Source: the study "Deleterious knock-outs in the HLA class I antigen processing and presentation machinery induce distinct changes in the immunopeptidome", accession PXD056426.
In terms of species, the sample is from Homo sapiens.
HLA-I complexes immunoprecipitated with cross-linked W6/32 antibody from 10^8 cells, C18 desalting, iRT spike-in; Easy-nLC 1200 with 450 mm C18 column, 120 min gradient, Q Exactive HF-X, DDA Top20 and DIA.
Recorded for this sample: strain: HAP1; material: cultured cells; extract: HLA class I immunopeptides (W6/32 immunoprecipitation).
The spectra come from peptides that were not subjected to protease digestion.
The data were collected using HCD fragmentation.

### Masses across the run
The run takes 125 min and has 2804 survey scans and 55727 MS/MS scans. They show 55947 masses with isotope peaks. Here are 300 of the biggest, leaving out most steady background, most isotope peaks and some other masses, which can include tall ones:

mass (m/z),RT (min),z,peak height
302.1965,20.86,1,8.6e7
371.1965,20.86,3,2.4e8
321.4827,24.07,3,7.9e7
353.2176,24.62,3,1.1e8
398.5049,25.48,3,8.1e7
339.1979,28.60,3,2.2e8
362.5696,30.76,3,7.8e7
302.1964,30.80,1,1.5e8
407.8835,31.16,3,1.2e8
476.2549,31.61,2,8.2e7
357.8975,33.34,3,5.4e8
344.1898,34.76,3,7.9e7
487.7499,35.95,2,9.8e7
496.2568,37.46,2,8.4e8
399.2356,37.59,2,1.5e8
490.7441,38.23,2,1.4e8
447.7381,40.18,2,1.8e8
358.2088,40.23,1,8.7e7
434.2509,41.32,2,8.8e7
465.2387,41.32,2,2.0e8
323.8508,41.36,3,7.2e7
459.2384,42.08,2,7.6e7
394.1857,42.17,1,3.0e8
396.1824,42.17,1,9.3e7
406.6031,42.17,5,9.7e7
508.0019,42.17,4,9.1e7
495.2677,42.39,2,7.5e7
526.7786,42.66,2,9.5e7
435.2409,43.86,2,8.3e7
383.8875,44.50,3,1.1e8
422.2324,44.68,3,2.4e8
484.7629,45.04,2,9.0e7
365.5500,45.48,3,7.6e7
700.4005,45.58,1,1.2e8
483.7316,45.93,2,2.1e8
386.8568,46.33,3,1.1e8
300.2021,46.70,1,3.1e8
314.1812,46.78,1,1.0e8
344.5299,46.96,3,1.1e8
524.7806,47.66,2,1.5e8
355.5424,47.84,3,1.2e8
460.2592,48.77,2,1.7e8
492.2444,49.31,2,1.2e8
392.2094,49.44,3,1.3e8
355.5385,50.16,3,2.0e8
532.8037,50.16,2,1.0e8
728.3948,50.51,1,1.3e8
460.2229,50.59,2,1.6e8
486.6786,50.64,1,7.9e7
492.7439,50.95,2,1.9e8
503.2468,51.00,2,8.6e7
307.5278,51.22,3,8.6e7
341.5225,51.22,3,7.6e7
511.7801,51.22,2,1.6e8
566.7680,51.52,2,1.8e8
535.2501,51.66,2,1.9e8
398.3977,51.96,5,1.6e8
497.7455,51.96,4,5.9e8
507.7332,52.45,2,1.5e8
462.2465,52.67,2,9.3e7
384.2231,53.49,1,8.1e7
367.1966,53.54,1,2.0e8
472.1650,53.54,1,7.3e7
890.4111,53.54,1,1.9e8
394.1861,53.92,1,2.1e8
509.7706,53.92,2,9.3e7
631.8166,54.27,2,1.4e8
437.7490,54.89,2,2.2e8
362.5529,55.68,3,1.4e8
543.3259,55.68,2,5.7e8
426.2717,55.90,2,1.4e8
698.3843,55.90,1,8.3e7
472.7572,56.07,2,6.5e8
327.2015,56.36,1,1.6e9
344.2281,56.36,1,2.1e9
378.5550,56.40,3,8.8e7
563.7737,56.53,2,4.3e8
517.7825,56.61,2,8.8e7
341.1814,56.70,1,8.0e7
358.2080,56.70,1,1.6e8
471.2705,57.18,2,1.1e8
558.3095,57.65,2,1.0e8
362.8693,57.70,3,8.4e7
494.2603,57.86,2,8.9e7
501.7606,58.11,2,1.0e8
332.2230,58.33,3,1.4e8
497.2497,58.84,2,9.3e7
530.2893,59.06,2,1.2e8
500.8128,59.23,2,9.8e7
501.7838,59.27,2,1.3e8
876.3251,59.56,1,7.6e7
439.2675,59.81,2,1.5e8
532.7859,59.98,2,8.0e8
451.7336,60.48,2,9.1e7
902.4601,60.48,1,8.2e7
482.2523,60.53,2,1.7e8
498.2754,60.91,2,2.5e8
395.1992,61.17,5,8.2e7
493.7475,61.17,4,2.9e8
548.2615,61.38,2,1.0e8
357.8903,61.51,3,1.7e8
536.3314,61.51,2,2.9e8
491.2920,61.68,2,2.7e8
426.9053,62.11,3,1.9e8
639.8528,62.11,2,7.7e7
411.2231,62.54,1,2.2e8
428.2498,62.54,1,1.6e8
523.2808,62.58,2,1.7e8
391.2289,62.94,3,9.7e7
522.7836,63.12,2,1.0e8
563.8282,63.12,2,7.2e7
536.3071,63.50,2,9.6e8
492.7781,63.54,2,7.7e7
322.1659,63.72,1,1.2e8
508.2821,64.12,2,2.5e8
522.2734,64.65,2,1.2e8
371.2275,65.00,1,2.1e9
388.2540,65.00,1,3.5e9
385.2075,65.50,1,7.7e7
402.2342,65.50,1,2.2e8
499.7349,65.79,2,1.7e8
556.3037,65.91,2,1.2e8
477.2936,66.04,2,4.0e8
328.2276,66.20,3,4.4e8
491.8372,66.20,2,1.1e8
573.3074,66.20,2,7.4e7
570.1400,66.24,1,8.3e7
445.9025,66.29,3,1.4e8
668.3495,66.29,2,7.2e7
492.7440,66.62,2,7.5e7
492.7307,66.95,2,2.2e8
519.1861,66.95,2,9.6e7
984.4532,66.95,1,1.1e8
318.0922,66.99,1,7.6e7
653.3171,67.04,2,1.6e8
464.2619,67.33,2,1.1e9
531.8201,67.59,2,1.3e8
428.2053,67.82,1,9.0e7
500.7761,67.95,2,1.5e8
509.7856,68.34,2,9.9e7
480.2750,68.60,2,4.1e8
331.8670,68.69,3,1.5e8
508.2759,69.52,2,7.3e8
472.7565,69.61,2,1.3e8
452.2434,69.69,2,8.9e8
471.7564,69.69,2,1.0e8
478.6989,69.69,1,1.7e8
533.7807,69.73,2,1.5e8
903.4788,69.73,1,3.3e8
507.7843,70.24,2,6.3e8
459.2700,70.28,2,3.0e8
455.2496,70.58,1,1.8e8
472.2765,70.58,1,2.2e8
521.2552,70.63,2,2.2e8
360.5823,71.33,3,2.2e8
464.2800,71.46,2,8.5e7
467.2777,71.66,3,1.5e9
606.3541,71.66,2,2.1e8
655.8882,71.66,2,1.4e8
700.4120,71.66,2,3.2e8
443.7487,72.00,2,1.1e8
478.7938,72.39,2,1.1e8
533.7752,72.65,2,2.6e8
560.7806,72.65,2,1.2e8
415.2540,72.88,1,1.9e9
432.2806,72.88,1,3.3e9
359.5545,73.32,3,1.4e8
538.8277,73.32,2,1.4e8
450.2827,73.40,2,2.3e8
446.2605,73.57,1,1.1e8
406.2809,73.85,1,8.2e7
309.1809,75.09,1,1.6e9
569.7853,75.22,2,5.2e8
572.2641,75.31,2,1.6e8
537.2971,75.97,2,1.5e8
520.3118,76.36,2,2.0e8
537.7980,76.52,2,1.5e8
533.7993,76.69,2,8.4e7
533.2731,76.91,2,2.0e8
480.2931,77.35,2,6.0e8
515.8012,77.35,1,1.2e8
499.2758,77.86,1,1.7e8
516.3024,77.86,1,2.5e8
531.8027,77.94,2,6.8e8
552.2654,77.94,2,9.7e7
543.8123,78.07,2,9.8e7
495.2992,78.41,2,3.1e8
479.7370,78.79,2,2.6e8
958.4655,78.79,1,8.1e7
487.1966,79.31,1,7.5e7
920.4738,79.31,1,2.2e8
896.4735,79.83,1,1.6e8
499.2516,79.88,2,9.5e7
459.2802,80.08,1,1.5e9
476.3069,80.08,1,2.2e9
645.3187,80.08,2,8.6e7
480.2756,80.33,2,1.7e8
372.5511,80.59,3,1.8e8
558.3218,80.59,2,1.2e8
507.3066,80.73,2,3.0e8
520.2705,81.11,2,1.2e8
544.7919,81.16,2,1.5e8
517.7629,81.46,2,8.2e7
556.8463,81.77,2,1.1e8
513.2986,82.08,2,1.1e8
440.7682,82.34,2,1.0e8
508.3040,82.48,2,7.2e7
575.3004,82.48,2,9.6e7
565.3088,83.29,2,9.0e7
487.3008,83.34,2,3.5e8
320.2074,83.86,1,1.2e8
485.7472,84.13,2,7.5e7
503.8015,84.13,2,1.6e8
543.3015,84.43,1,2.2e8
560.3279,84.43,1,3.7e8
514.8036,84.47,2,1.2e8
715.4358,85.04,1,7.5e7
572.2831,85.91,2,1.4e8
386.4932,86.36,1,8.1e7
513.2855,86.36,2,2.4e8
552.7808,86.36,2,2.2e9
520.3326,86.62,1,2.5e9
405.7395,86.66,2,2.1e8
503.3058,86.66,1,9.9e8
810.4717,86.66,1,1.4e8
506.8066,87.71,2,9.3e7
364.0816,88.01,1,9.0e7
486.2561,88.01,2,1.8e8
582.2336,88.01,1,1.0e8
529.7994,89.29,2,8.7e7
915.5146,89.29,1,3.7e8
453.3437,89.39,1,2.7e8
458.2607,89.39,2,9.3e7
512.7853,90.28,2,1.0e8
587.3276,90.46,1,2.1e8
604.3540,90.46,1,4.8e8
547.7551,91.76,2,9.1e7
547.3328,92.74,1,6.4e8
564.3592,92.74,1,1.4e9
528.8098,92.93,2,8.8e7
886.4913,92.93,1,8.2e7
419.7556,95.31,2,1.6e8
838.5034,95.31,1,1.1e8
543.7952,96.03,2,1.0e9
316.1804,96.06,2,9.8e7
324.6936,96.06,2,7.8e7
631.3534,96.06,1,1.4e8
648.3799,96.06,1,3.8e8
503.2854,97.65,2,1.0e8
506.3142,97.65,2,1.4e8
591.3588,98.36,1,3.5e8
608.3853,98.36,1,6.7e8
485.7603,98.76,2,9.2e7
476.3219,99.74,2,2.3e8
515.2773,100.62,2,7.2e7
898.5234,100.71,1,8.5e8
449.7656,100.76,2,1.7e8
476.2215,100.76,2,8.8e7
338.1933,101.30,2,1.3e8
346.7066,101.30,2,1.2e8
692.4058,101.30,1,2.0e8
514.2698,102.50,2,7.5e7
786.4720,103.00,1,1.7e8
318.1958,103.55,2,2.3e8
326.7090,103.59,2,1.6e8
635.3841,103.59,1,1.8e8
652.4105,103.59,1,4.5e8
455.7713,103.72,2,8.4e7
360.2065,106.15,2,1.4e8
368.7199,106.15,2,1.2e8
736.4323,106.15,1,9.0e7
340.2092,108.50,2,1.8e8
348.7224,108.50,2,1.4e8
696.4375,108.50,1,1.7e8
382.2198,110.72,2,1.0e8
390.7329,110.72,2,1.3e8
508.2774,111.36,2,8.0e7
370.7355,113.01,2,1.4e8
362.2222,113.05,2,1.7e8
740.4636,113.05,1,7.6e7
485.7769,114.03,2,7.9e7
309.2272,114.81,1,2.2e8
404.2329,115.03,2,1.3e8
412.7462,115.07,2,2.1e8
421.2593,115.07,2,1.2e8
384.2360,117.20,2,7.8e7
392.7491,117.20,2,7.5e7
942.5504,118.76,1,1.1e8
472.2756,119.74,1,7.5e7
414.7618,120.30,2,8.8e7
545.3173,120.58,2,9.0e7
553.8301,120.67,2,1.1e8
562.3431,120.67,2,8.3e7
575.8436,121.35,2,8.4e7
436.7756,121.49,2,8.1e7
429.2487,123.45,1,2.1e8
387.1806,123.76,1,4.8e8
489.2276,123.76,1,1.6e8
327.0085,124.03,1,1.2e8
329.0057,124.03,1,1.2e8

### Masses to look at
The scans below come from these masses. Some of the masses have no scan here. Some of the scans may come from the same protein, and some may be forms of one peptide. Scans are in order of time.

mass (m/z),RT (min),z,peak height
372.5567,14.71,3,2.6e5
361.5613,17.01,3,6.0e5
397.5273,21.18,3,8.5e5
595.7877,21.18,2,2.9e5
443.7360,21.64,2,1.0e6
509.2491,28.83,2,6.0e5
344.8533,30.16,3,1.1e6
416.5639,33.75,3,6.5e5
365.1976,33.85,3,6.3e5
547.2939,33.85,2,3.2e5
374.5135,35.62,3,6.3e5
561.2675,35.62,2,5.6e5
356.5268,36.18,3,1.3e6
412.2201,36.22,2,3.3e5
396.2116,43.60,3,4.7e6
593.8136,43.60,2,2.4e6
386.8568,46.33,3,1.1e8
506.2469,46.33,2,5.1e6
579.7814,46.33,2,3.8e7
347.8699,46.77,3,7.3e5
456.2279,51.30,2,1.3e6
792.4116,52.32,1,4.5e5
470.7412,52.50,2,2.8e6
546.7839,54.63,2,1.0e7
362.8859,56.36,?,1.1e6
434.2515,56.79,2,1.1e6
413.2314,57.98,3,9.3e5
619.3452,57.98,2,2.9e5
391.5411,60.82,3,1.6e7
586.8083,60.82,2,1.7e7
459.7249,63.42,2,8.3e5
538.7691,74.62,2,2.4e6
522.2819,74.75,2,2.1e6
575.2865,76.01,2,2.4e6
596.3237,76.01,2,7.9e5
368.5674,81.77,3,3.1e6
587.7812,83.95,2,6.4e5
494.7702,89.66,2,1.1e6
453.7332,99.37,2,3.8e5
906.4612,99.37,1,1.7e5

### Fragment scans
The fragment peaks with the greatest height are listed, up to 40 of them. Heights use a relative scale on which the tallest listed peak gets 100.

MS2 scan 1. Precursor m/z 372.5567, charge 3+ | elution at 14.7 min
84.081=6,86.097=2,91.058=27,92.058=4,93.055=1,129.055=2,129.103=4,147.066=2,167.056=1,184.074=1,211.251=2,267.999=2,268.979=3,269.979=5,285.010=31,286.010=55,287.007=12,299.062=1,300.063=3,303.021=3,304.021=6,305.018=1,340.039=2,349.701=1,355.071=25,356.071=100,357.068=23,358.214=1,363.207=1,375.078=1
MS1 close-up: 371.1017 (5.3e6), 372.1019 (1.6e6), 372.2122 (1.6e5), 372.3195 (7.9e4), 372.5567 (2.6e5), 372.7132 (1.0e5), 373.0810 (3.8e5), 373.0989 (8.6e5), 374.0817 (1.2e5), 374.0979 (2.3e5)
Ion assignments:
mz,ion
84.08,imm. K-NH3
86.10,imm. L/I
Call: KIDQTQRKV
Chance of being right: 0.25
Next best: another sequence or form, 0.75
From: Eukaryotic translation initiation factor 3 subunit M (EIF3M, Q7L2H7), if the peptide is right

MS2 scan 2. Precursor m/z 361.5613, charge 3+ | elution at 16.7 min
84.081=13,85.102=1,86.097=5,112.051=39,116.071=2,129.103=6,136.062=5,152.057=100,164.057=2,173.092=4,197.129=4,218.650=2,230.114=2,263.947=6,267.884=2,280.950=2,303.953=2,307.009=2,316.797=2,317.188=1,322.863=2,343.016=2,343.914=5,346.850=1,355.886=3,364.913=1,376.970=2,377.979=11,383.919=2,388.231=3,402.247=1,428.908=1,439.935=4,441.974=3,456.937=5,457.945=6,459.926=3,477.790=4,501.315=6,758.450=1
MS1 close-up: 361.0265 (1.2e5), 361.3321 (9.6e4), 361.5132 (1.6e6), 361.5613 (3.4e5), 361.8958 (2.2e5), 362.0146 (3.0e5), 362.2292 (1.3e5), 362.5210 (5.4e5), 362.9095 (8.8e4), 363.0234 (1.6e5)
Ion assignments:
mz,ion
84.08,imm. K-NH3
355.89,precursor-NH3(3+)
402.25,y3
477.79,y8(2+)
501.32,y4
758.45,y6
Call: KPVEKVQRV
Chance of being right: 0.90
Next best: none close
From: E3 ubiquitin-protein ligase RNF216 (RNF216, Q9NWF9)

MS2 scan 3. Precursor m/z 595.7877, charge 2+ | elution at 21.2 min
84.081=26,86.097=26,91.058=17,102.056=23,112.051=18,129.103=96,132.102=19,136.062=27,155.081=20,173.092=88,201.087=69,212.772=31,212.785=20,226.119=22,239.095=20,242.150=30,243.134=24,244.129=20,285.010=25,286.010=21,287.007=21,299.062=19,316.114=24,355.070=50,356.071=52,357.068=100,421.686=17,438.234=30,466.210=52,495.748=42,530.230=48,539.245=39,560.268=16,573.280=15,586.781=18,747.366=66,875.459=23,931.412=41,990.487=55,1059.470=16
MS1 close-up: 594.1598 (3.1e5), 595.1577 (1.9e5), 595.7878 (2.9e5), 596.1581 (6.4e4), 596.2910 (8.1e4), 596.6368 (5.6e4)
Ion assignments:
mz,ion
84.08,imm. K-NH3
86.10,imm. L/I
102.06,imm. E
132.10,y1
173.09,a2
201.09,b2
242.15,y2-H2O
243.13,y2-NH3
244.13,DK internal
316.11,b3
438.23,y7(2+)
466.21,b8(2+)
495.75,y8(2+)
560.27,y9(2+)
586.78,precursor-H2O(2+)
747.37,y6
875.46,y7
931.41,b8
990.49,y8
1059.47,b9
Call: AEDKSREDQL
Chance of being right: 0.99
Next best: none close
From: Grainyhead-like protein 1 homolog (GRHL1, Q9NZI5)

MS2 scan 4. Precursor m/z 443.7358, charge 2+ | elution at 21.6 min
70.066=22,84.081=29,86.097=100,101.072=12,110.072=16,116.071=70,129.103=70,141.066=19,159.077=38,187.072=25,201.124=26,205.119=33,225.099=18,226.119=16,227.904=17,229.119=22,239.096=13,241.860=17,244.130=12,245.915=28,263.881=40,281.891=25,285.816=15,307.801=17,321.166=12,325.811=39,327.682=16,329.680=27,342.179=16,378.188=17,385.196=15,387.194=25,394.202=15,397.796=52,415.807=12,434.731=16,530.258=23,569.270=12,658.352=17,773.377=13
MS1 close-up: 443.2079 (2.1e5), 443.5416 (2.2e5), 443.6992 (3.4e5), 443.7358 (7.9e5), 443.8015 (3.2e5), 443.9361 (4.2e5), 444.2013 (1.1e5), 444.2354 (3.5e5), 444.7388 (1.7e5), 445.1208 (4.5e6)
Ion assignments:
mz,ion
84.08,imm. K-NH3
86.10,imm. L/I
110.07,imm. H
201.12,a2
205.12,y2
229.12,b2
321.17,y6-NH3(2+)
329.68,y6(2+)
342.18,y3
378.19,y7-H2O(2+)
385.20,b7(2+)
387.19,y7(2+)
434.73,precursor-H2O(2+)
530.26,y5
658.35,y6
773.38,y7
Call: LDKTSHSV
Chance of being right: 0.99
Next best: none close
From: General transcription factor 3C polypeptide 1 (GTF3C1, Q12789)

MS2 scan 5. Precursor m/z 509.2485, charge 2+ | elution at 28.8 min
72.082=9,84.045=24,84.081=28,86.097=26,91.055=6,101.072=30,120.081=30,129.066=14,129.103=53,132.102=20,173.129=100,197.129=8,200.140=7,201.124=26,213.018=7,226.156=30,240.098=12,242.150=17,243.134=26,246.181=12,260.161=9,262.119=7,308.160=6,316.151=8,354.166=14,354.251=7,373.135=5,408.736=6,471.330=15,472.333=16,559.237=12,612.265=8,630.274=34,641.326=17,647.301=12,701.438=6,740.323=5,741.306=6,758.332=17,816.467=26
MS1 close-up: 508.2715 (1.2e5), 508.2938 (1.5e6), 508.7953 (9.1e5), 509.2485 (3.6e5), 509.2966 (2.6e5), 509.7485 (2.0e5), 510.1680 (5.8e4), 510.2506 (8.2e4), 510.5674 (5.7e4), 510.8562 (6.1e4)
Ion assignments:
mz,ion
84.05,imm. E-H2O
84.08,imm. K-NH3
86.10,imm. L/I
101.07,imm. Q
132.10,y1
242.15,y2-H2O
243.13,y2-NH3
260.16,y2
373.14,DEGA internal
559.24,b5
612.27,b6-H2O
630.27,b6
740.32,b7-H2O
741.31,b7-NH3
758.33,b7
Call: KEDEGAQQL
Chance of being right: 0.99
Next best: none close
From: Kinesin-like protein KIF7 (KIF7, Q2M1P5)

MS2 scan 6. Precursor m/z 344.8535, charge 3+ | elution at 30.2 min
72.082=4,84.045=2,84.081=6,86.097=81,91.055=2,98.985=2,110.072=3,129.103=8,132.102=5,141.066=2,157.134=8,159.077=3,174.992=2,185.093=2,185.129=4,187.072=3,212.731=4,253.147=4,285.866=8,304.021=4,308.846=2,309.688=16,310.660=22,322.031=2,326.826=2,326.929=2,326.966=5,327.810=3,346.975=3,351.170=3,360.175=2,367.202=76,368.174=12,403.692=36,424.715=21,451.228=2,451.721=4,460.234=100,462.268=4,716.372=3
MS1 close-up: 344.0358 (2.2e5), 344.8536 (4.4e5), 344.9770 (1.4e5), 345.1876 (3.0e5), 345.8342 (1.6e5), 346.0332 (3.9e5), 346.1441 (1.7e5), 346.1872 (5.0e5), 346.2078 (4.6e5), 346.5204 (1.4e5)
Ion assignments:
mz,ion
86.10,imm. L/I
132.10,y1
157.13,a2
159.08,AD-CO internal
185.13,b2
187.07,AD internal
309.69,y5(2+)
367.20,y6(2+)
424.72,y7(2+)
451.23,b8(2+)
451.72,y8-NH3(2+)
460.23,y8(2+)
462.27,y4
716.37,y6-NH3
Call: LADDRSRSL
Chance of being right: 0.99
Next best: none close
From: Nuclear envelope integral membrane protein 2 (NEMP2, A6NFY4)

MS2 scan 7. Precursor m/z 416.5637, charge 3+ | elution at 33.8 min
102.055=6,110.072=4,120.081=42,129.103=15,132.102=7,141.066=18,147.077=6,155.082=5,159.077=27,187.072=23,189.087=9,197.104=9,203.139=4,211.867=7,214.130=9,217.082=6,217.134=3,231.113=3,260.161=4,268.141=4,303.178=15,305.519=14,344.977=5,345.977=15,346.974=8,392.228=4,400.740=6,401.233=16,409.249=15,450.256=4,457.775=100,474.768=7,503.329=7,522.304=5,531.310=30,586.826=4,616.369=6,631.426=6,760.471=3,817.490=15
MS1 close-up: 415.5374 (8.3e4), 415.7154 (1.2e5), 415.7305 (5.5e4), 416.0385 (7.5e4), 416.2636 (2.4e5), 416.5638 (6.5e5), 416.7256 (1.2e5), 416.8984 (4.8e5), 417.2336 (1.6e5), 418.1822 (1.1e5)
Ion assignments:
mz,ion
102.06,imm. E
120.08,imm. F
132.10,y1
155.08,PG internal
159.08,a2
187.07,b2
305.52,y8(3+)
400.74,y7-NH3(2+)
409.25,y7(2+)
457.78,y8(2+)
503.33,y4
522.30,y9-H2O(2+)
531.31,y9(2+)
586.83,y10-H2O(2+)
631.43,y5
760.47,y6
817.49,y7
Call: GEFPGEKSKRL
Chance of being right: 0.99
Next best: none close
From: General transcription factor 3C polypeptide 1 (GTF3C1, Q12789)

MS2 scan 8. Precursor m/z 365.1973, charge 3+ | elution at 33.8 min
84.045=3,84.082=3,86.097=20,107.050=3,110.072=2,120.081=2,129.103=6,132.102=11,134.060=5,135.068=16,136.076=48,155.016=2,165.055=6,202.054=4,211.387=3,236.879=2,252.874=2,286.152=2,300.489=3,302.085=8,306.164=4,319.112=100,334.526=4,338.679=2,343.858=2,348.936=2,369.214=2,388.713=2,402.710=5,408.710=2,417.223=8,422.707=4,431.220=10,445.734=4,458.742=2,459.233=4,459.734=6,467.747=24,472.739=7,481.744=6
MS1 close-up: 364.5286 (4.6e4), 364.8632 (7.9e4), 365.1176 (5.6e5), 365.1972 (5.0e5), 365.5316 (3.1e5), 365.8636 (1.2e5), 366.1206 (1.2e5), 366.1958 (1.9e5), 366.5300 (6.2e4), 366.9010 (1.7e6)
Ion assignments:
mz,ion
84.05,imm. E-H2O
86.10,imm. L/I
120.08,imm. F
132.10,y1
135.07,b2-NH3(2+)
286.15,b2
338.68,b5(2+)
402.71,b6(2+)
422.71,b7-NH3(2+)
431.22,b7(2+)
472.74,b8-H2O(2+)
481.74,b8(2+)
Call: REFRSQGTL
Chance of being right: 0.99
Next best: none close
From: Cordon-bleu protein-like 1 (COBLL1, Q53SF7)

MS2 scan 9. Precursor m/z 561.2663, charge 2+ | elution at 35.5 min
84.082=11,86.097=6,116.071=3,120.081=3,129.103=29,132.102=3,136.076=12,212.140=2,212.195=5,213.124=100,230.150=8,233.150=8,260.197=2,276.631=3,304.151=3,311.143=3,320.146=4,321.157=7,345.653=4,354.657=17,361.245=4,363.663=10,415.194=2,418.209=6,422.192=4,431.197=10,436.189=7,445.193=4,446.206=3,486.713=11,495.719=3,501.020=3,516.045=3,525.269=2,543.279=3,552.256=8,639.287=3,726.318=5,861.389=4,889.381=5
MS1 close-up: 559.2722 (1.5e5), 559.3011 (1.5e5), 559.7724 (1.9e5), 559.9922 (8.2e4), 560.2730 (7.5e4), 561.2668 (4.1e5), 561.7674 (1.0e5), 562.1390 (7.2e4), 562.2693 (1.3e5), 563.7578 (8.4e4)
Ion assignments:
mz,ion
86.10,imm. L/I
132.10,y1
136.08,imm. Y
233.15,y2
276.63,b4(2+)
311.14,b5-H2O(2+)
320.15,b5(2+)
354.66,b6-H2O(2+)
363.66,b6(2+)
415.19,b3
436.19,b7-H2O(2+)
445.19,b7(2+)
486.71,b8-H2O(2+)
495.72,b8(2+)
552.26,b4
639.29,b5
726.32,b6
861.39,a7
889.38,b7
Call: REEHSSYTL
Chance of being right: 0.99
Next best: none close
From: Desmoglein-2 (DSG2, Q14126)

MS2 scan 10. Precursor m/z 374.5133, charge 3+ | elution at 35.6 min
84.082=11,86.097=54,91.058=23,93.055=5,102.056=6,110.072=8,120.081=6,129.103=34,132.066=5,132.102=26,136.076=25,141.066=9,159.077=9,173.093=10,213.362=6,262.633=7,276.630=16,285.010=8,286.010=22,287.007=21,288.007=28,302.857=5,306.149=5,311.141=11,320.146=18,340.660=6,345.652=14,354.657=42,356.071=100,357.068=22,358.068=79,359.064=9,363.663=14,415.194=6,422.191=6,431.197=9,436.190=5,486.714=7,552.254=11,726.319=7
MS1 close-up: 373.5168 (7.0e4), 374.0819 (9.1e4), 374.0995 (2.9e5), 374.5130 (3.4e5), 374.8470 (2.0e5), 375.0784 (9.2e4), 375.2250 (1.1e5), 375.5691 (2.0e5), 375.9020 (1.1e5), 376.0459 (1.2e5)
The same neutral mass as scan 9, at another charge and at about the same time. The peaks in common include that scan's b3, b4, b4(2+), b5(2+), b6, b6(2+) and y1.
Ion assignments:
mz,ion
86.10,imm. L/I
102.06,imm. E
110.07,imm. H
132.10,y1
136.08,imm. Y
276.63,b4(2+)
311.14,b5-H2O(2+)
320.15,b5(2+)
354.66,b6-H2O(2+)
363.66,b6(2+)
415.19,b3
436.19,b7-H2O(2+)
486.71,b8-H2O(2+)
552.25,b4
726.32,b6
Call: REEHSSYTL
Chance of being right: 0.99
Next best: none close
From: Desmoglein-2 (DSG2, Q14126)

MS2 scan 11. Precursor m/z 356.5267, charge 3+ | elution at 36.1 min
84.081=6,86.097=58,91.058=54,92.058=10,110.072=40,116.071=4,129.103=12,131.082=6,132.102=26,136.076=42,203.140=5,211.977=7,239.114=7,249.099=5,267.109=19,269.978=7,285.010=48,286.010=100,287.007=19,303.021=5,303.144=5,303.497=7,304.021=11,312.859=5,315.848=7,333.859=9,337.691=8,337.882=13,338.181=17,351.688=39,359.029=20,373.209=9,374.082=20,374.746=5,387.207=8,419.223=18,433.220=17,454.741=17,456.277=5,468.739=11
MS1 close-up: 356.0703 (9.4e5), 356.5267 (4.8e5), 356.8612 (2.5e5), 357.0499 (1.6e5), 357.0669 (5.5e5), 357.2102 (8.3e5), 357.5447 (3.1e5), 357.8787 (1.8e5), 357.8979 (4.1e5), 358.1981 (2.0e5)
Ion assignments:
mz,ion
84.08,imm. K-NH3
86.10,imm. L/I
110.07,imm. H
132.10,y1
136.08,imm. Y
203.14,y2
239.11,a2
249.10,b2-H2O
267.11,b2
351.69,b6(2+)
433.22,b7(2+)
468.74,b8(2+)
Call: HELKGHYAI
Chance of being right: 0.95
Next best: none close
From: E3 ubiquitin-protein ligase RNF216 (RNF216, Q9NWF9)

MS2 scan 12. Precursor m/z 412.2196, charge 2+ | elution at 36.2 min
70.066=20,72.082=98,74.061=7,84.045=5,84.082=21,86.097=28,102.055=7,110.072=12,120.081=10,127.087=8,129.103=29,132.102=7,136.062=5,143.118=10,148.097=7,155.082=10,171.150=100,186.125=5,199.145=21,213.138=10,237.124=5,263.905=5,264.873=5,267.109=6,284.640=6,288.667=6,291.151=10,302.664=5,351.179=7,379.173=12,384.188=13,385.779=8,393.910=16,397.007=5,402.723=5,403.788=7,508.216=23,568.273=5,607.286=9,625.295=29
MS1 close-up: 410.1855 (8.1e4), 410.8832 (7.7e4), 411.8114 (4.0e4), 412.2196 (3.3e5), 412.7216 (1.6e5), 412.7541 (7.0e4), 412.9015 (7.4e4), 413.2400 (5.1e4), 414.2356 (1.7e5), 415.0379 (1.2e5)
Ion assignments:
mz,ion
70.07,imm. P
72.08,imm. V
84.05,imm. E-H2O
102.06,imm. E
110.07,imm. H
127.09,GP-CO internal
155.08,GP internal
171.15,a2
199.15,b2
267.11,HE internal
284.64,y5(2+)
379.17,GPSH internal
384.19,y3
568.27,y5
607.29,y6-H2O
625.30,y6
Call: VVGPSHEV
Chance of being right: 0.60
Next best: another sequence or form, 0.40
From: Glutamine and serine-rich protein 1 (QSER1, Q2KHR3), if the peptide is right

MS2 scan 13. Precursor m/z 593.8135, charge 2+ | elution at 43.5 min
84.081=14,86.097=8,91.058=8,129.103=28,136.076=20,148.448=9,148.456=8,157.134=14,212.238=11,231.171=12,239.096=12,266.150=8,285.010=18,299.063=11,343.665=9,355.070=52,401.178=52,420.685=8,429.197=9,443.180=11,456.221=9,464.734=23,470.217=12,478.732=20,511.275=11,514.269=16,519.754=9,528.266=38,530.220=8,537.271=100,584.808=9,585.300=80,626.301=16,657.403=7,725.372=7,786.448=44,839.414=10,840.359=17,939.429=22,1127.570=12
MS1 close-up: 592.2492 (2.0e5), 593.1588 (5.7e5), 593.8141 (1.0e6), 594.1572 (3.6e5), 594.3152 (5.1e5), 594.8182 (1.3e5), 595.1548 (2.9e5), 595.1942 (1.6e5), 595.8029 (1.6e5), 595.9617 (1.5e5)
Ion assignments:
mz,ion
86.10,imm. L/I
231.17,y2
343.67,b5(2+)
401.18,b3
420.69,b7-NH3(2+)
429.20,b7(2+)
470.22,b8-NH3(2+)
478.73,b8(2+)
519.75,b9-NH3(2+)
528.27,b9(2+)
530.22,b4
584.81,precursor-H2O(2+)
585.30,precursor-NH3(2+)
657.40,y6
786.45,y7
840.36,b7-NH3
939.43,b8-NH3
Call: REDERGNVVL
Chance of being right: 0.99
Next best: none close
From: Kinesin-like protein KIF7 (KIF7, Q2M1P5)

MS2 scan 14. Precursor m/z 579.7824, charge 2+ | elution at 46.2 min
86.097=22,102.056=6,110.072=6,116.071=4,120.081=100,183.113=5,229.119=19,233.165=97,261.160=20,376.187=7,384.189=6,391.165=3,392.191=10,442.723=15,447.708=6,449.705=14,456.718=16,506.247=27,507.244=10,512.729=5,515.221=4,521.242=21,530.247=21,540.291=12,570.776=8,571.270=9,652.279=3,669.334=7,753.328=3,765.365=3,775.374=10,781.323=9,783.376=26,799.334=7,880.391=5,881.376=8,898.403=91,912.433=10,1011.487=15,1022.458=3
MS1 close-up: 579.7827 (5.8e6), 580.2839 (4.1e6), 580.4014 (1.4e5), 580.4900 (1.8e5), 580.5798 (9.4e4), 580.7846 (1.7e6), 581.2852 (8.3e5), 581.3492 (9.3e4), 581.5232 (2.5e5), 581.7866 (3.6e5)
Ion assignments:
mz,ion
86.10,imm. L/I
102.06,imm. E
110.07,imm. H
120.08,imm. F
229.12,y2-H2O
233.17,a2
261.16,b2
376.19,b3
384.19,y3
392.19,y6(2+)
449.71,y7(2+)
456.72,b7(2+)
506.25,y8(2+)
512.73,b8-NH3(2+)
515.22,DNER internal
521.24,b8(2+)
540.29,y4
570.78,precursor-H2O(2+)
571.27,precursor-NH3(2+)
669.33,y5
765.37,y6-H2O
775.37,b6
783.38,y6
880.39,y7-H2O
881.38,y7-NH3
898.40,y7
912.43,b7
1011.49,y8
Call: FLDNERHEV
Chance of being right: 0.99
Next best: none close
From: Serine/threonine-protein kinase N1 (PKN1, Q16512)

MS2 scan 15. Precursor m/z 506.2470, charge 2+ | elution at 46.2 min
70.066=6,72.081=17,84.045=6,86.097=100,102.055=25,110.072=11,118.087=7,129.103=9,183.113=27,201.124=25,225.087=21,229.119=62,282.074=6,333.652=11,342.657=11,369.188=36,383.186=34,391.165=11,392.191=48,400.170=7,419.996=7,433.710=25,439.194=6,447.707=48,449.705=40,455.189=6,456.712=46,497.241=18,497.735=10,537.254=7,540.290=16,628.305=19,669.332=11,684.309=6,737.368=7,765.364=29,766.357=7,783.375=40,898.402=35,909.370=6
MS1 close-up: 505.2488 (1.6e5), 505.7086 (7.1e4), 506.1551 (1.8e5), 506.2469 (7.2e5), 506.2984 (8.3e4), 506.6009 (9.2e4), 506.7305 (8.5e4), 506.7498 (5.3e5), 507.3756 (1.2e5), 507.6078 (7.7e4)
Relative to scan 14, the neutral mass is about 147.07 Da lighter. Recurring here: that scan's y4, y5, y6, y6(2+), y7 and y7(2+). Moved by the same mass, divided by the ion's charge: that scan's b3 to 229.12 (b2 here), b6 to 628.31 (b5 here), b7 to 765.36 (b6 here), b7(2+) to 383.19 (b6(2+) here), b8(2+) to 447.71 (b7(2+) here).
Ion assignments:
mz,ion
72.08,imm. V
84.05,imm. E-H2O
86.10,imm. L/I
102.06,imm. E
110.07,imm. H
118.09,y1
201.12,a2
229.12,b2
383.19,b6(2+)
392.19,y6(2+)
439.19,b7-NH3(2+)
447.71,b7(2+)
449.71,y7(2+)
497.24,precursor-H2O(2+)
497.74,precursor-NH3(2+)
537.25,NERH internal
540.29,y4
628.31,b5
669.33,y5
737.37,a6
765.36,b6
783.38,y6
898.40,y7
Call: LDNERHEV
Chance of being right: 0.99
Next best: none close
From: Serine/threonine-protein kinase N1 (PKN1, Q16512)

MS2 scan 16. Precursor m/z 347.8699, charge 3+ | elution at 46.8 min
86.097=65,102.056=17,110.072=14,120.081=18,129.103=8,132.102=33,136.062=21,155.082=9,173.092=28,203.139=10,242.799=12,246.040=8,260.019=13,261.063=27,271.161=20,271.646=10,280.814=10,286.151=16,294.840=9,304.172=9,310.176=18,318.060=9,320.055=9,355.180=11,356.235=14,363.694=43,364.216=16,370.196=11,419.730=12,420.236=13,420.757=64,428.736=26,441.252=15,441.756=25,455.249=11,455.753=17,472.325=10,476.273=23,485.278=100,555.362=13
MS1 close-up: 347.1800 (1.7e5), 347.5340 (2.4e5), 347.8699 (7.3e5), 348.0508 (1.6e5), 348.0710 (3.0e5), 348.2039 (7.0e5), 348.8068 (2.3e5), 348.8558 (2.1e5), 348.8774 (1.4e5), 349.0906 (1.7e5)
Ion assignments:
mz,ion
86.10,imm. L/I
102.06,imm. E
110.07,imm. H
120.08,imm. F
132.10,y1
203.14,y2
286.15,b2
355.18,b5-NH3(2+)
363.69,b5(2+)
420.24,b6(2+)
455.75,b7(2+)
472.33,y4
Call: REFHRIAL
Chance of being right: 0.99
Next best: none close
From: Lon protease homolog 2, peroxisomal (LONP2, Q86WA8)

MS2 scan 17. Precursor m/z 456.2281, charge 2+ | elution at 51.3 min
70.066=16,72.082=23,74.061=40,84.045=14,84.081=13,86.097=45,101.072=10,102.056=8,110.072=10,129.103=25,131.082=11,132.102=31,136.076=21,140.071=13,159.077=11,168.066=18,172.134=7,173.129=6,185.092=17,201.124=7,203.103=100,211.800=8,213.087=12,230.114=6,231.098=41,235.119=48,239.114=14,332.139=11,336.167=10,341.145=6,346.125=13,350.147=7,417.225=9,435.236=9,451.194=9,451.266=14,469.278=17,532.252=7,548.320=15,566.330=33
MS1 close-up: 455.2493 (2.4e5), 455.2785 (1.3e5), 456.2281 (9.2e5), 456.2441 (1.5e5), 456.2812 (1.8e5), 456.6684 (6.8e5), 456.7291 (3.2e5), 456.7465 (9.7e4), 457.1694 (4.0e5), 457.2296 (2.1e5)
Ion assignments:
mz,ion
70.07,imm. P
72.08,imm. V
74.06,a1
84.05,imm. E-H2O
86.10,imm. L/I
102.06,imm. E
110.07,imm. H
132.10,y1
173.13,TV-CO internal
201.12,TV internal
203.10,a2
213.09,b2-H2O
231.10,b2
235.12,PH internal
239.11,HT internal
332.14,b6-H2O(2+)
336.17,PHT internal
341.15,b6(2+)
346.13,b3
350.15,DPH internal
435.24,PHTV internal
451.19,DPHT internal
451.27,y4-H2O
469.28,y4
548.32,y5-H2O
566.33,y5
Call: TEDPHTVL
Chance of being right: 0.99
Next best: none close
From: Transcription factor E4F1 (E4F1, Q66K89)

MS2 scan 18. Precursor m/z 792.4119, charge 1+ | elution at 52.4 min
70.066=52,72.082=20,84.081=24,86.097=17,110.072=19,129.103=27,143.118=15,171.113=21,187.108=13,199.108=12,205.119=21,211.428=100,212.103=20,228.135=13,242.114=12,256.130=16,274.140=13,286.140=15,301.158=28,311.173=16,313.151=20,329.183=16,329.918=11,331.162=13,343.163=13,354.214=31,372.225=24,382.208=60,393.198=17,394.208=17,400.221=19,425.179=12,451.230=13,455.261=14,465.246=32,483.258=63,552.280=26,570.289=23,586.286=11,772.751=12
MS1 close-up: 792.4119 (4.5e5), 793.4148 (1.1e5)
Ion assignments:
mz,ion
72.08,imm. V
86.10,imm. L/I
143.12,a2
171.11,b2
187.11,y2-H2O
205.12,y2
228.14,b3
274.14,y3-H2O
311.17,b4-H2O
329.18,b4
331.16,GTAT internal
372.23,a5
382.21,b5-H2O
393.20,y4
400.22,b5
483.26,b6-H2O
570.29,b7-H2O
Call: GLGTATSSV
Chance of being right: 0.99
Next best: none close
From: Transcription factor E4F1 (E4F1, Q66K89)

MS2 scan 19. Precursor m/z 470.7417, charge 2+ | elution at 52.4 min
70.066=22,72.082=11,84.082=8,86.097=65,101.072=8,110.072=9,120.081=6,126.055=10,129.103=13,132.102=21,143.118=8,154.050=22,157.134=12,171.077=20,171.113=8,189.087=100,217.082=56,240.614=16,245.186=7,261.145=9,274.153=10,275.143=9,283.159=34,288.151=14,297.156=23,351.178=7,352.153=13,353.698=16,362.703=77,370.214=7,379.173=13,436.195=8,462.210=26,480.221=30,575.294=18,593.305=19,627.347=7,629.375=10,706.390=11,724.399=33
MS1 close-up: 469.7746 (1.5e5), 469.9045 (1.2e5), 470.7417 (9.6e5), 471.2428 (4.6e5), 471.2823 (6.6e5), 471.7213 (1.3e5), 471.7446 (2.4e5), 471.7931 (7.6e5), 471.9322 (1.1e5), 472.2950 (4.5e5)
Ion assignments:
mz,ion
70.07,imm. P
86.10,imm. L/I
110.07,imm. H
132.10,y1
189.09,a2
217.08,b2
245.19,y2
353.70,y7-H2O(2+)
362.70,y7(2+)
379.17,PGSH internal
480.22,PGSHT internal
593.31,PGSHTI internal
627.35,y6
706.39,y7-H2O
724.40,y7
Call: SEPGSHTIL
Chance of being right: 0.98
Next best: none close
From: Pleckstrin homology domain-containing family A member 2 (PLEKHA2, Q9HB19)

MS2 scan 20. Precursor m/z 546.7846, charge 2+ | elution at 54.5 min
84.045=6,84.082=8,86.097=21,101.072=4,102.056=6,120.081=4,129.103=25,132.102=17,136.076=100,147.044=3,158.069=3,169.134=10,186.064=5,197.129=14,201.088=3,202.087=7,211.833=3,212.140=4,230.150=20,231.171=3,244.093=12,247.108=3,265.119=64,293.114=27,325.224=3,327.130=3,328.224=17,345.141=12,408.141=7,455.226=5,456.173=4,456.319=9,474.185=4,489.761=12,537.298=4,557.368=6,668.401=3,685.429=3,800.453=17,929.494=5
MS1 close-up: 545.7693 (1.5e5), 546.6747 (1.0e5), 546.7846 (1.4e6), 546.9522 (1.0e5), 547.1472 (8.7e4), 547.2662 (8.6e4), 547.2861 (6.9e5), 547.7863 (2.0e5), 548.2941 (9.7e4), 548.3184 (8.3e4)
Ion assignments:
mz,ion
84.05,imm. E-H2O
84.08,imm. K-NH3
86.10,imm. L/I
101.07,imm. Q
102.06,imm. E
132.10,y1
136.08,imm. Y
169.13,PV-CO internal
197.13,PV internal
212.14,TK-H2O internal
230.15,TK internal
231.17,y2
244.09,DQ internal
265.12,a2
293.11,b2
325.22,KPV internal
327.13,DQT-H2O internal
328.22,y3
345.14,DQT internal
408.14,b3
456.32,y4
474.19,EDQT internal
557.37,y5
668.40,y6-NH3
685.43,y6
800.45,y7
929.49,y8
Call: YEDQTKPVL
Chance of being right: 0.99
Next best: none close
From: GTP:AMP phosphotransferase AK3, mitochondrial (AK3, Q9UIJ7)

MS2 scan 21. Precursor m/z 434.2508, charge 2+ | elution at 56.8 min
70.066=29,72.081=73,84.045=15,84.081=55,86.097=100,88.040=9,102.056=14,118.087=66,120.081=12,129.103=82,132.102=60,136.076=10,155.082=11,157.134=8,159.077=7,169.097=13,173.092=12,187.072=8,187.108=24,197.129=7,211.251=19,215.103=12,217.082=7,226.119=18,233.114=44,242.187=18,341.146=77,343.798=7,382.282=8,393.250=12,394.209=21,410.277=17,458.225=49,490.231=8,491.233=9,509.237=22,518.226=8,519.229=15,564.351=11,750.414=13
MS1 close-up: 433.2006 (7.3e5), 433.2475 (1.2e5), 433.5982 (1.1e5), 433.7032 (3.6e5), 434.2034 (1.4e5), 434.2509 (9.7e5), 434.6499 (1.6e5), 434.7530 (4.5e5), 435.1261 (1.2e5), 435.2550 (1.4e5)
Ion assignments:
mz,ion
70.07,imm. P
72.08,imm. V
84.08,imm. K-NH3
86.10,imm. L/I
88.04,imm. D
118.09,y1
155.08,PG internal
159.08,AD-CO internal
169.10,PA internal
187.07,AD internal
197.13,b4-NH3(2+)
215.10,y2-H2O
226.12,APG internal
233.11,y2
242.19,b2
341.15,PGAD internal
382.28,a4
393.25,b4-NH3
394.21,PAPGA internal
410.28,b4
458.23,y5
509.24,PAPGAD internal
564.35,b6
750.41,b8
Call: KLPAPGADV
Chance of being right: 0.99
Next best: none close
From: Histone-lysine N-methyltransferase EHMT1 (EHMT1, Q9H9B1)

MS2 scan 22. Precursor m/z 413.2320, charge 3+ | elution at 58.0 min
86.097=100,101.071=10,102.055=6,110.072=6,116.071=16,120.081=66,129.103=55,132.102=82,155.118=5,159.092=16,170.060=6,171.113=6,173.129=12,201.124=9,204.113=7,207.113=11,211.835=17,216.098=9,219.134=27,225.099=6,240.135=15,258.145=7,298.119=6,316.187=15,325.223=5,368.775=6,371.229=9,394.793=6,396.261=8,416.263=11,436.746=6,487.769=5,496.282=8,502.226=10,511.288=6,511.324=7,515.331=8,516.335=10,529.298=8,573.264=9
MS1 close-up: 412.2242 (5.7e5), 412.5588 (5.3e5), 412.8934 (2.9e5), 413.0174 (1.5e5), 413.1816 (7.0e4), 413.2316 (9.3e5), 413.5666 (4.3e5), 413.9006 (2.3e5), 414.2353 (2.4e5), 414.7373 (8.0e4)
Ion assignments:
mz,ion
86.10,imm. L/I
101.07,imm. Q
102.06,imm. E
120.08,imm. F
132.10,y1
171.11,IG internal
201.12,y2-H2O
216.10,QS internal
219.13,y2
240.14,b2-H2O
258.15,b2
371.23,b3
436.75,b8(2+)
511.29,b5-H2O
529.30,b5
Call: KEIGTKQSFSL
Chance of being right: 0.99
Next best: none close
From: Protein mono-ADP-ribosyltransferase PARP4 (PARP4, Q9UKK3)

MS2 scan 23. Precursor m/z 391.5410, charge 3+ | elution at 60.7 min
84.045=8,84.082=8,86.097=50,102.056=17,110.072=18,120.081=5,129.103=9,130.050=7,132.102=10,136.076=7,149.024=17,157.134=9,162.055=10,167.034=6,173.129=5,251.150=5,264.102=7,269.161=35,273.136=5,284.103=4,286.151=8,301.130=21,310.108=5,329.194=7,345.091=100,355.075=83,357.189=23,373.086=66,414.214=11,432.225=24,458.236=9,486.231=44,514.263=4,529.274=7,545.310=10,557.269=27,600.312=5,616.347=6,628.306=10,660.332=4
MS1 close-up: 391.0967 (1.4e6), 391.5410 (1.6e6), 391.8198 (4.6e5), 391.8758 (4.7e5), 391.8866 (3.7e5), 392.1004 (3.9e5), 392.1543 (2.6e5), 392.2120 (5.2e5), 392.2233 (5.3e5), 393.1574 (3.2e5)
Ion assignments:
mz,ion
84.05,imm. E-H2O
86.10,imm. L/I
102.06,imm. E
110.07,imm. H
132.10,y1
136.08,imm. Y
251.15,y2-H2O
269.16,y2
286.15,b2
329.19,a3
357.19,b3
414.21,y3-H2O
432.23,y3
458.24,a4
486.23,b4
529.27,a5
545.31,y4
557.27,b5
600.31,a6
616.35,y5
628.31,b6
Call: REAEAAIYHL
Chance of being right: 0.99
Next best: none close
From: Pyruvate kinase PKM (PKM, P14618)

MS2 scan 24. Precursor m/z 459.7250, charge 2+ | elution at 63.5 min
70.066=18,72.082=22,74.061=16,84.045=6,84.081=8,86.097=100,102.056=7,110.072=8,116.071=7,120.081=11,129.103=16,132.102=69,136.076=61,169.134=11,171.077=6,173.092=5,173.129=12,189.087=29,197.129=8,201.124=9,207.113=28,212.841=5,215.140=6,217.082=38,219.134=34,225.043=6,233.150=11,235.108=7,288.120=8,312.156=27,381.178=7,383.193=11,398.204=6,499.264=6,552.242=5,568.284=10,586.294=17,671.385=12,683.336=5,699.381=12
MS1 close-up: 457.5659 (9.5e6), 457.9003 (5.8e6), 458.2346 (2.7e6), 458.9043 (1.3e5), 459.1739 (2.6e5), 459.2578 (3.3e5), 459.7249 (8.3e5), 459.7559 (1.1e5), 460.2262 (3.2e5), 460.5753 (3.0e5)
Ion assignments:
mz,ion
70.07,imm. P
72.08,imm. V
74.06,imm. T
84.05,imm. E-H2O
86.10,imm. L/I
102.06,imm. E
132.10,y1
169.13,PV-CO internal
189.09,a2
197.13,PV internal
215.14,y2-H2O
217.08,b2
233.15,y2
288.12,b3
312.16,PVD internal
383.19,APVD internal
Call: SEAPVDSTL
Chance of being right: 0.80
Next best: another sequence or form, 0.20
From: Glutamine and serine-rich protein 1 (QSER1, Q2KHR3), if the peptide is right

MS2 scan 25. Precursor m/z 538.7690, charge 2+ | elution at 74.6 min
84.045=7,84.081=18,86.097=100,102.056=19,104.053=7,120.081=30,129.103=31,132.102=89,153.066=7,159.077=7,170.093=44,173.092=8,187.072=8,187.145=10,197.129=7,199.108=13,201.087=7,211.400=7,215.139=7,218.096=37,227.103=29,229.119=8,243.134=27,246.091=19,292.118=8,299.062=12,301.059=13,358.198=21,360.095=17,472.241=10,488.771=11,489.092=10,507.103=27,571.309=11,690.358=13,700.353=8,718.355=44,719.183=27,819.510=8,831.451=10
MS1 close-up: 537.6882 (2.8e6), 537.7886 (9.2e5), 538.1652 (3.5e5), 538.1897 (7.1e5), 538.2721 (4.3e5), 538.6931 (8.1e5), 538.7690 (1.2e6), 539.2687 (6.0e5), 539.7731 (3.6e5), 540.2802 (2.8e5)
Ion assignments:
mz,ion
84.05,imm. E-H2O
84.08,imm. K-NH3
86.10,imm. L/I
102.06,imm. E
104.05,imm. M
132.10,y1
218.10,a2
229.12,ID internal
243.13,y2-H2O
246.09,b2
472.24,IDKD internal
700.35,y6-H2O
718.36,y6
831.45,y7
Call: NMIDKDVEL
Chance of being right: 0.90
Next best: none close
From: Cordon-bleu protein-like 1 (COBLL1, Q53SF7)

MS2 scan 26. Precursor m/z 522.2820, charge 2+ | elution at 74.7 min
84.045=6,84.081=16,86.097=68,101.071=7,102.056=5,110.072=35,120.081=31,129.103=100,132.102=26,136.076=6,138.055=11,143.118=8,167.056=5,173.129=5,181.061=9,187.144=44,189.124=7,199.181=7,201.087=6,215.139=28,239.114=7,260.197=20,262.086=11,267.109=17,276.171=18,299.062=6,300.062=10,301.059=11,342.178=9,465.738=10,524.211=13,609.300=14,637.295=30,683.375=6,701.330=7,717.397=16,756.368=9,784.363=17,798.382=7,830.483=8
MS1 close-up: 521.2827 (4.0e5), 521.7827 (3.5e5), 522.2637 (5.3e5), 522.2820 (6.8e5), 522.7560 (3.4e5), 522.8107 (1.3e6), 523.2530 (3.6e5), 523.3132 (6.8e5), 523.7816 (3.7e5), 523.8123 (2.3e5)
Ion assignments:
mz,ion
84.05,imm. E-H2O
84.08,imm. K-NH3
86.10,imm. L/I
102.06,imm. E
110.07,imm. H
120.08,imm. F
132.10,y1
239.11,a2
260.20,y2
267.11,b2
524.21,b5
609.30,a6
637.30,b6
756.37,a7
784.36,b7
Call: HEEAGIFKL
Chance of being right: 0.99
Next best: none close
From: Meiotic recombination protein DMC1/LIM15 homolog (DMC1, Q14565)

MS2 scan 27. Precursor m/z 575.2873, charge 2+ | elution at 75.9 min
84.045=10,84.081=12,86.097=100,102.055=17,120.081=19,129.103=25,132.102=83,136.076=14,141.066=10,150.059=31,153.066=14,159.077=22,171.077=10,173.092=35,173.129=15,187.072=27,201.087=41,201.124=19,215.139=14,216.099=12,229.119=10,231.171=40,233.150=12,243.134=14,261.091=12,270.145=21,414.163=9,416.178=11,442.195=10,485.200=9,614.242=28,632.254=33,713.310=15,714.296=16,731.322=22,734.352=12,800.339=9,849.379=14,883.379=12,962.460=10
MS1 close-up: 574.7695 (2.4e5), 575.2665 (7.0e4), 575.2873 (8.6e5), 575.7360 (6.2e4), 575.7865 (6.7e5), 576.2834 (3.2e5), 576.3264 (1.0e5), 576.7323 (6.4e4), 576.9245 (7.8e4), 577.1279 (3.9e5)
Ion assignments:
mz,ion
84.05,imm. E-H2O
86.10,imm. L/I
102.06,imm. E
132.10,y1
173.09,a2
173.13,TV-CO internal
201.09,b2
201.12,TV internal
216.10,NT internal
229.12,EV internal
231.17,y2
416.18,b4
485.20,b5-H2O
614.24,b6-H2O
632.25,b6
713.31,b7-H2O
714.30,b7-NH3
731.32,b7
800.34,b8-H2O
Call: AENTSEVSTVL
Chance of being right: 0.99
Next best: none close
From: Serine/threonine-protein kinase N1 (PKN1, Q16512)

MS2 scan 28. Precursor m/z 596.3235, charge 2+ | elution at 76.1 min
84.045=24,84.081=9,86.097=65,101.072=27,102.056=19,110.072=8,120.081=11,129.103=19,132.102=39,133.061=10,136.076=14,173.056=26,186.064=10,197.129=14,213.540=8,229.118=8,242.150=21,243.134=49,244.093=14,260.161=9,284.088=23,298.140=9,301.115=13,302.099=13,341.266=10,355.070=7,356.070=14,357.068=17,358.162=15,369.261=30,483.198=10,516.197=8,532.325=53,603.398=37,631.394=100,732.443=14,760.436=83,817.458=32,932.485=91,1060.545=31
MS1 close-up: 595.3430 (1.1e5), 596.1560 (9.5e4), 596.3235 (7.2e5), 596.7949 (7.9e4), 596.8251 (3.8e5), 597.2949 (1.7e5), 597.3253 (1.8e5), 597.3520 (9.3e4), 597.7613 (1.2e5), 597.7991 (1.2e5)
Ion assignments:
mz,ion
84.05,imm. E-H2O
86.10,imm. L/I
101.07,imm. Q
102.06,imm. E
132.10,y1
136.08,imm. Y
173.06,GD internal
229.12,VE internal
242.15,y2-H2O
243.13,y2-NH3
244.09,DQ internal
260.16,y2
284.09,EGD-H2O internal
301.12,GDQ internal
302.10,EGD internal
341.27,a3
358.16,y3-NH3
369.26,b3
532.33,b4
603.40,a5
631.39,b5
732.44,a6
760.44,b6
817.46,b7
932.49,b8
1060.55,b9
Call: RLVYVEGDQL
Chance of being right: 0.99
Next best: none close
From: Ras-like protein family member 11A (RASL11A, Q6T310)

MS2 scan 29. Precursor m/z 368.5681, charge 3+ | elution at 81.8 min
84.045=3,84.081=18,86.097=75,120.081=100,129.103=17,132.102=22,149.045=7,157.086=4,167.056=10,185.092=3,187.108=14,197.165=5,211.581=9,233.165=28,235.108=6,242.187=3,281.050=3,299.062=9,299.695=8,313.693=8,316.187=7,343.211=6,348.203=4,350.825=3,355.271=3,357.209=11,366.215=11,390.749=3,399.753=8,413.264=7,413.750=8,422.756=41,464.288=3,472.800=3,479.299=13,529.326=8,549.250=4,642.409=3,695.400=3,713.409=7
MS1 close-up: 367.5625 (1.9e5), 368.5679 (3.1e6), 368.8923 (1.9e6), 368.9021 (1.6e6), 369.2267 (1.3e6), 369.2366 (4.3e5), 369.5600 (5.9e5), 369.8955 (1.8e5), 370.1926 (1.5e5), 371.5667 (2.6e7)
Ion assignments: nothing assigned
Call: unidentified

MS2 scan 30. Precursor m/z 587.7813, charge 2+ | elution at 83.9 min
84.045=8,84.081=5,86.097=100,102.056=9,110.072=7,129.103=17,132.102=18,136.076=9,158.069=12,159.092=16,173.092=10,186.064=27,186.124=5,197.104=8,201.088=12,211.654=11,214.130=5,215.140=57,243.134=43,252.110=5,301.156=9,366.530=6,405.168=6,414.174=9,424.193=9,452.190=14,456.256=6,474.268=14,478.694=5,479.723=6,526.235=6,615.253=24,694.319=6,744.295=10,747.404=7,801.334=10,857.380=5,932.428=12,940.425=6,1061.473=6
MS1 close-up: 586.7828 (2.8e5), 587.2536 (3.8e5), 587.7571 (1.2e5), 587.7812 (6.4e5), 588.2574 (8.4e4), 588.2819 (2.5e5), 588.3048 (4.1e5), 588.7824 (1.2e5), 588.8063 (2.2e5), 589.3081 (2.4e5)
Ion assignments:
mz,ion
84.05,imm. E-H2O
86.10,imm. L/I
102.06,imm. E
110.07,imm. H
132.10,y1
136.08,imm. Y
159.09,imm. W
173.09,EA-CO internal
201.09,EA internal
215.14,a2
243.13,b2
252.11,NH internal
452.19,AENH internal
694.32,b6
857.38,b7
932.43,y7
1061.47,y8
Call: IEAENHYWL
Chance of being right: 0.99
Next best: none close
From: Large ribosomal subunit protein mL63 (MRPL57, Q9BQC6)

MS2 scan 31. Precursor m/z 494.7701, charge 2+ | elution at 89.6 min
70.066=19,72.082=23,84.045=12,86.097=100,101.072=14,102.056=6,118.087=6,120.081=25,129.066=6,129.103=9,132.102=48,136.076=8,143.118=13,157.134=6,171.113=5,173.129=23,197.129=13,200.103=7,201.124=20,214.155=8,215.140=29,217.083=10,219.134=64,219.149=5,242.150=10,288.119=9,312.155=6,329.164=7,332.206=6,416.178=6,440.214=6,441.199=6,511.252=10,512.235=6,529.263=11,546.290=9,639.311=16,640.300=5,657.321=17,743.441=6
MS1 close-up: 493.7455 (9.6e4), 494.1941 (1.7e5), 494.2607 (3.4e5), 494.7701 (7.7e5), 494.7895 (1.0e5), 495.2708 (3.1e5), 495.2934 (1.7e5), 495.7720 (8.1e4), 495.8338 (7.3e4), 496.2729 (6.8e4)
Ion assignments:
mz,ion
84.05,imm. E-H2O
86.10,imm. L/I
101.07,a1
102.06,imm. E
132.10,y1
200.10,AQ internal
201.12,y2-H2O
214.16,a2
217.08,SE internal
219.13,y2
242.15,b2
288.12,SEA internal
312.16,b3-NH3
416.18,SEAQ internal
440.21,b4-H2O
441.20,b4-NH3
511.25,b5-H2O
512.24,b5-NH3
529.26,b5
639.31,b6-H2O
640.30,b6-NH3
657.32,b6
Call: QLSEAQLSL
Chance of being right: 0.95
Next best: none close
From: Endoplasmic reticulum membrane sensor NFE2L1 (NFE2L1, Q14494)

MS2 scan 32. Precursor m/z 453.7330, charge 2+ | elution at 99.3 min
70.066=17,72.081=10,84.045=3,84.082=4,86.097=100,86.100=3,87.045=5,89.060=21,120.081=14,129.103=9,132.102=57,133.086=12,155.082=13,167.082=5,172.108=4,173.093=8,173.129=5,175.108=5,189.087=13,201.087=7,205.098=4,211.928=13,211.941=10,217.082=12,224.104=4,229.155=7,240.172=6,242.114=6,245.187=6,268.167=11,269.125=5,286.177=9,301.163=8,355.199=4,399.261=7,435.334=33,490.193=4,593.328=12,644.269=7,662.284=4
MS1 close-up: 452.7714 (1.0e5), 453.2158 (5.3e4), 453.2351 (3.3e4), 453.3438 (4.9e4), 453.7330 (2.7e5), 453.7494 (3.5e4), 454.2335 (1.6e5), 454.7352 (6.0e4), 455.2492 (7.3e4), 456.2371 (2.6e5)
Ion assignments:
mz,ion
70.07,imm. P
84.05,imm. E-H2O
86.10,imm. L/I
120.08,imm. F
132.10,y1
155.08,PG internal
189.09,a2
205.10,FG internal
217.08,b2
224.10,GSP-H2O internal
242.11,GSP internal
245.19,y2
268.17,PGL internal
355.20,SPGL internal
399.26,y4
490.19,b5-H2O
644.27,b7-H2O
662.28,b7
Call: SEFGSPGLL
Chance of being right: 0.95
Next best: none close
From: Microtubule-associated protein 1S (MAP1S, Q66K74)

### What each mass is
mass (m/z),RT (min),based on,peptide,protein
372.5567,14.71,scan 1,KIDQTQRKV (only a guess),"EIF3M, if the peptide is right"
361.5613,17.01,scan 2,KPVEKVQRV,RNF216
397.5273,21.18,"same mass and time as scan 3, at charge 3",AEDKSREDQL,GRHL1
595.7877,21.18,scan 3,AEDKSREDQL,GRHL1
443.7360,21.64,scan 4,LDKTSHSV,GTF3C1
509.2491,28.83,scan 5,KEDEGAQQL,KIF7
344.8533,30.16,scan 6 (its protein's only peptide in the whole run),LADDRSRSL,NEMP2 (rests on one peptide)
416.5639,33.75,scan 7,GEFPGEKSKRL,GTF3C1
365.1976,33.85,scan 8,REFRSQGTL,COBLL1
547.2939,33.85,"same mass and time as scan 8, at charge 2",REFRSQGTL,COBLL1
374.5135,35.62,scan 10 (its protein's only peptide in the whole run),REEHSSYTL,DSG2 (rests on one peptide)
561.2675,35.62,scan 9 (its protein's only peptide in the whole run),REEHSSYTL,DSG2 (rests on one peptide)
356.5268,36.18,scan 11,HELKGHYAI,RNF216
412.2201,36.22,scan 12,VVGPSHEV (uncertain),"QSER1, if the peptide is right"
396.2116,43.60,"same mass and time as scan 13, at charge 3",REDERGNVVL,KIF7
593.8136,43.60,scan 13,REDERGNVVL,KIF7
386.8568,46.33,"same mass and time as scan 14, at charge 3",FLDNERHEV,PKN1
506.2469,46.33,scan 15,LDNERHEV,PKN1
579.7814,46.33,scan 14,FLDNERHEV,PKN1
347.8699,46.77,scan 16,REFHRIAL,LONP2
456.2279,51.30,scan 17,TEDPHTVL,E4F1
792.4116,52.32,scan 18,GLGTATSSV,E4F1
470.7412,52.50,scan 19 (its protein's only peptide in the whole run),SEPGSHTIL,PLEKHA2 (rests on one peptide)
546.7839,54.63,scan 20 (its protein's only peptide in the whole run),YEDQTKPVL,AK3 (rests on one peptide)
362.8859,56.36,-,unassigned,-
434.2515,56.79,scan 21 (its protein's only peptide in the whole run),KLPAPGADV,EHMT1 (rests on one peptide)
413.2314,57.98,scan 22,KEIGTKQSFSL,PARP4
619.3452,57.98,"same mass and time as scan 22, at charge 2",KEIGTKQSFSL,PARP4
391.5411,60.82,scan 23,REAEAAIYHL,PKM
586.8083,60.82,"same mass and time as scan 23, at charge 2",REAEAAIYHL,PKM
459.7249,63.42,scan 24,SEAPVDSTL (uncertain),"QSER1, if the peptide is right"
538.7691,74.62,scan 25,NMIDKDVEL,COBLL1
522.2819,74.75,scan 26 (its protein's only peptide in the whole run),HEEAGIFKL,DMC1 (rests on one peptide)
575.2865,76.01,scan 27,AENTSEVSTVL,PKN1
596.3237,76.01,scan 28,RLVYVEGDQL,RASL11A
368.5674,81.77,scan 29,unassigned,-
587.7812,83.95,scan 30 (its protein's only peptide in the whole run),IEAENHYWL,MRPL57 (rests on one peptide)
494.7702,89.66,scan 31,QLSEAQLSL,NFE2L1
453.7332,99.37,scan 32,SEFGSPGLL,MAP1S
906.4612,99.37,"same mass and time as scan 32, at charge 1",SEFGSPGLL,MAP1S

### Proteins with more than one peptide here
- Scans 2 and 11: 2 peptides of E3 ubiquitin-protein ligase RNF216 (RNF216, Q9NWF9). These scans cover residues 395-403 and 773-781 of its 866 residues.
- Scans 4 and 7: 2 peptides of General transcription factor 3C polypeptide 1 (GTF3C1, Q12789). These scans cover residues 1234-1244 and 1309-1316 of its 2109 residues.
- Scans 5 and 13: 2 peptides of Kinesin-like protein KIF7 (KIF7, Q2M1P5). These scans cover residues 169-178 and 481-489 of its 1343 residues.
- Scans 8 and 25: 2 peptides of Cordon-bleu protein-like 1 (COBLL1, Q53SF7). These scans cover residues 52-60 and 655-663 of its 1128 residues.
- Scans 14, 15 and 27: 3 peptides of Serine/threonine-protein kinase N1 (PKN1, Q16512). These scans cover residues 385-395 and 452-460 of its 942 residues.
- Scans 17 and 18: 2 peptides of Transcription factor E4F1 (E4F1, Q66K89). These scans cover residues 302-310 and 622-629 of its 784 residues.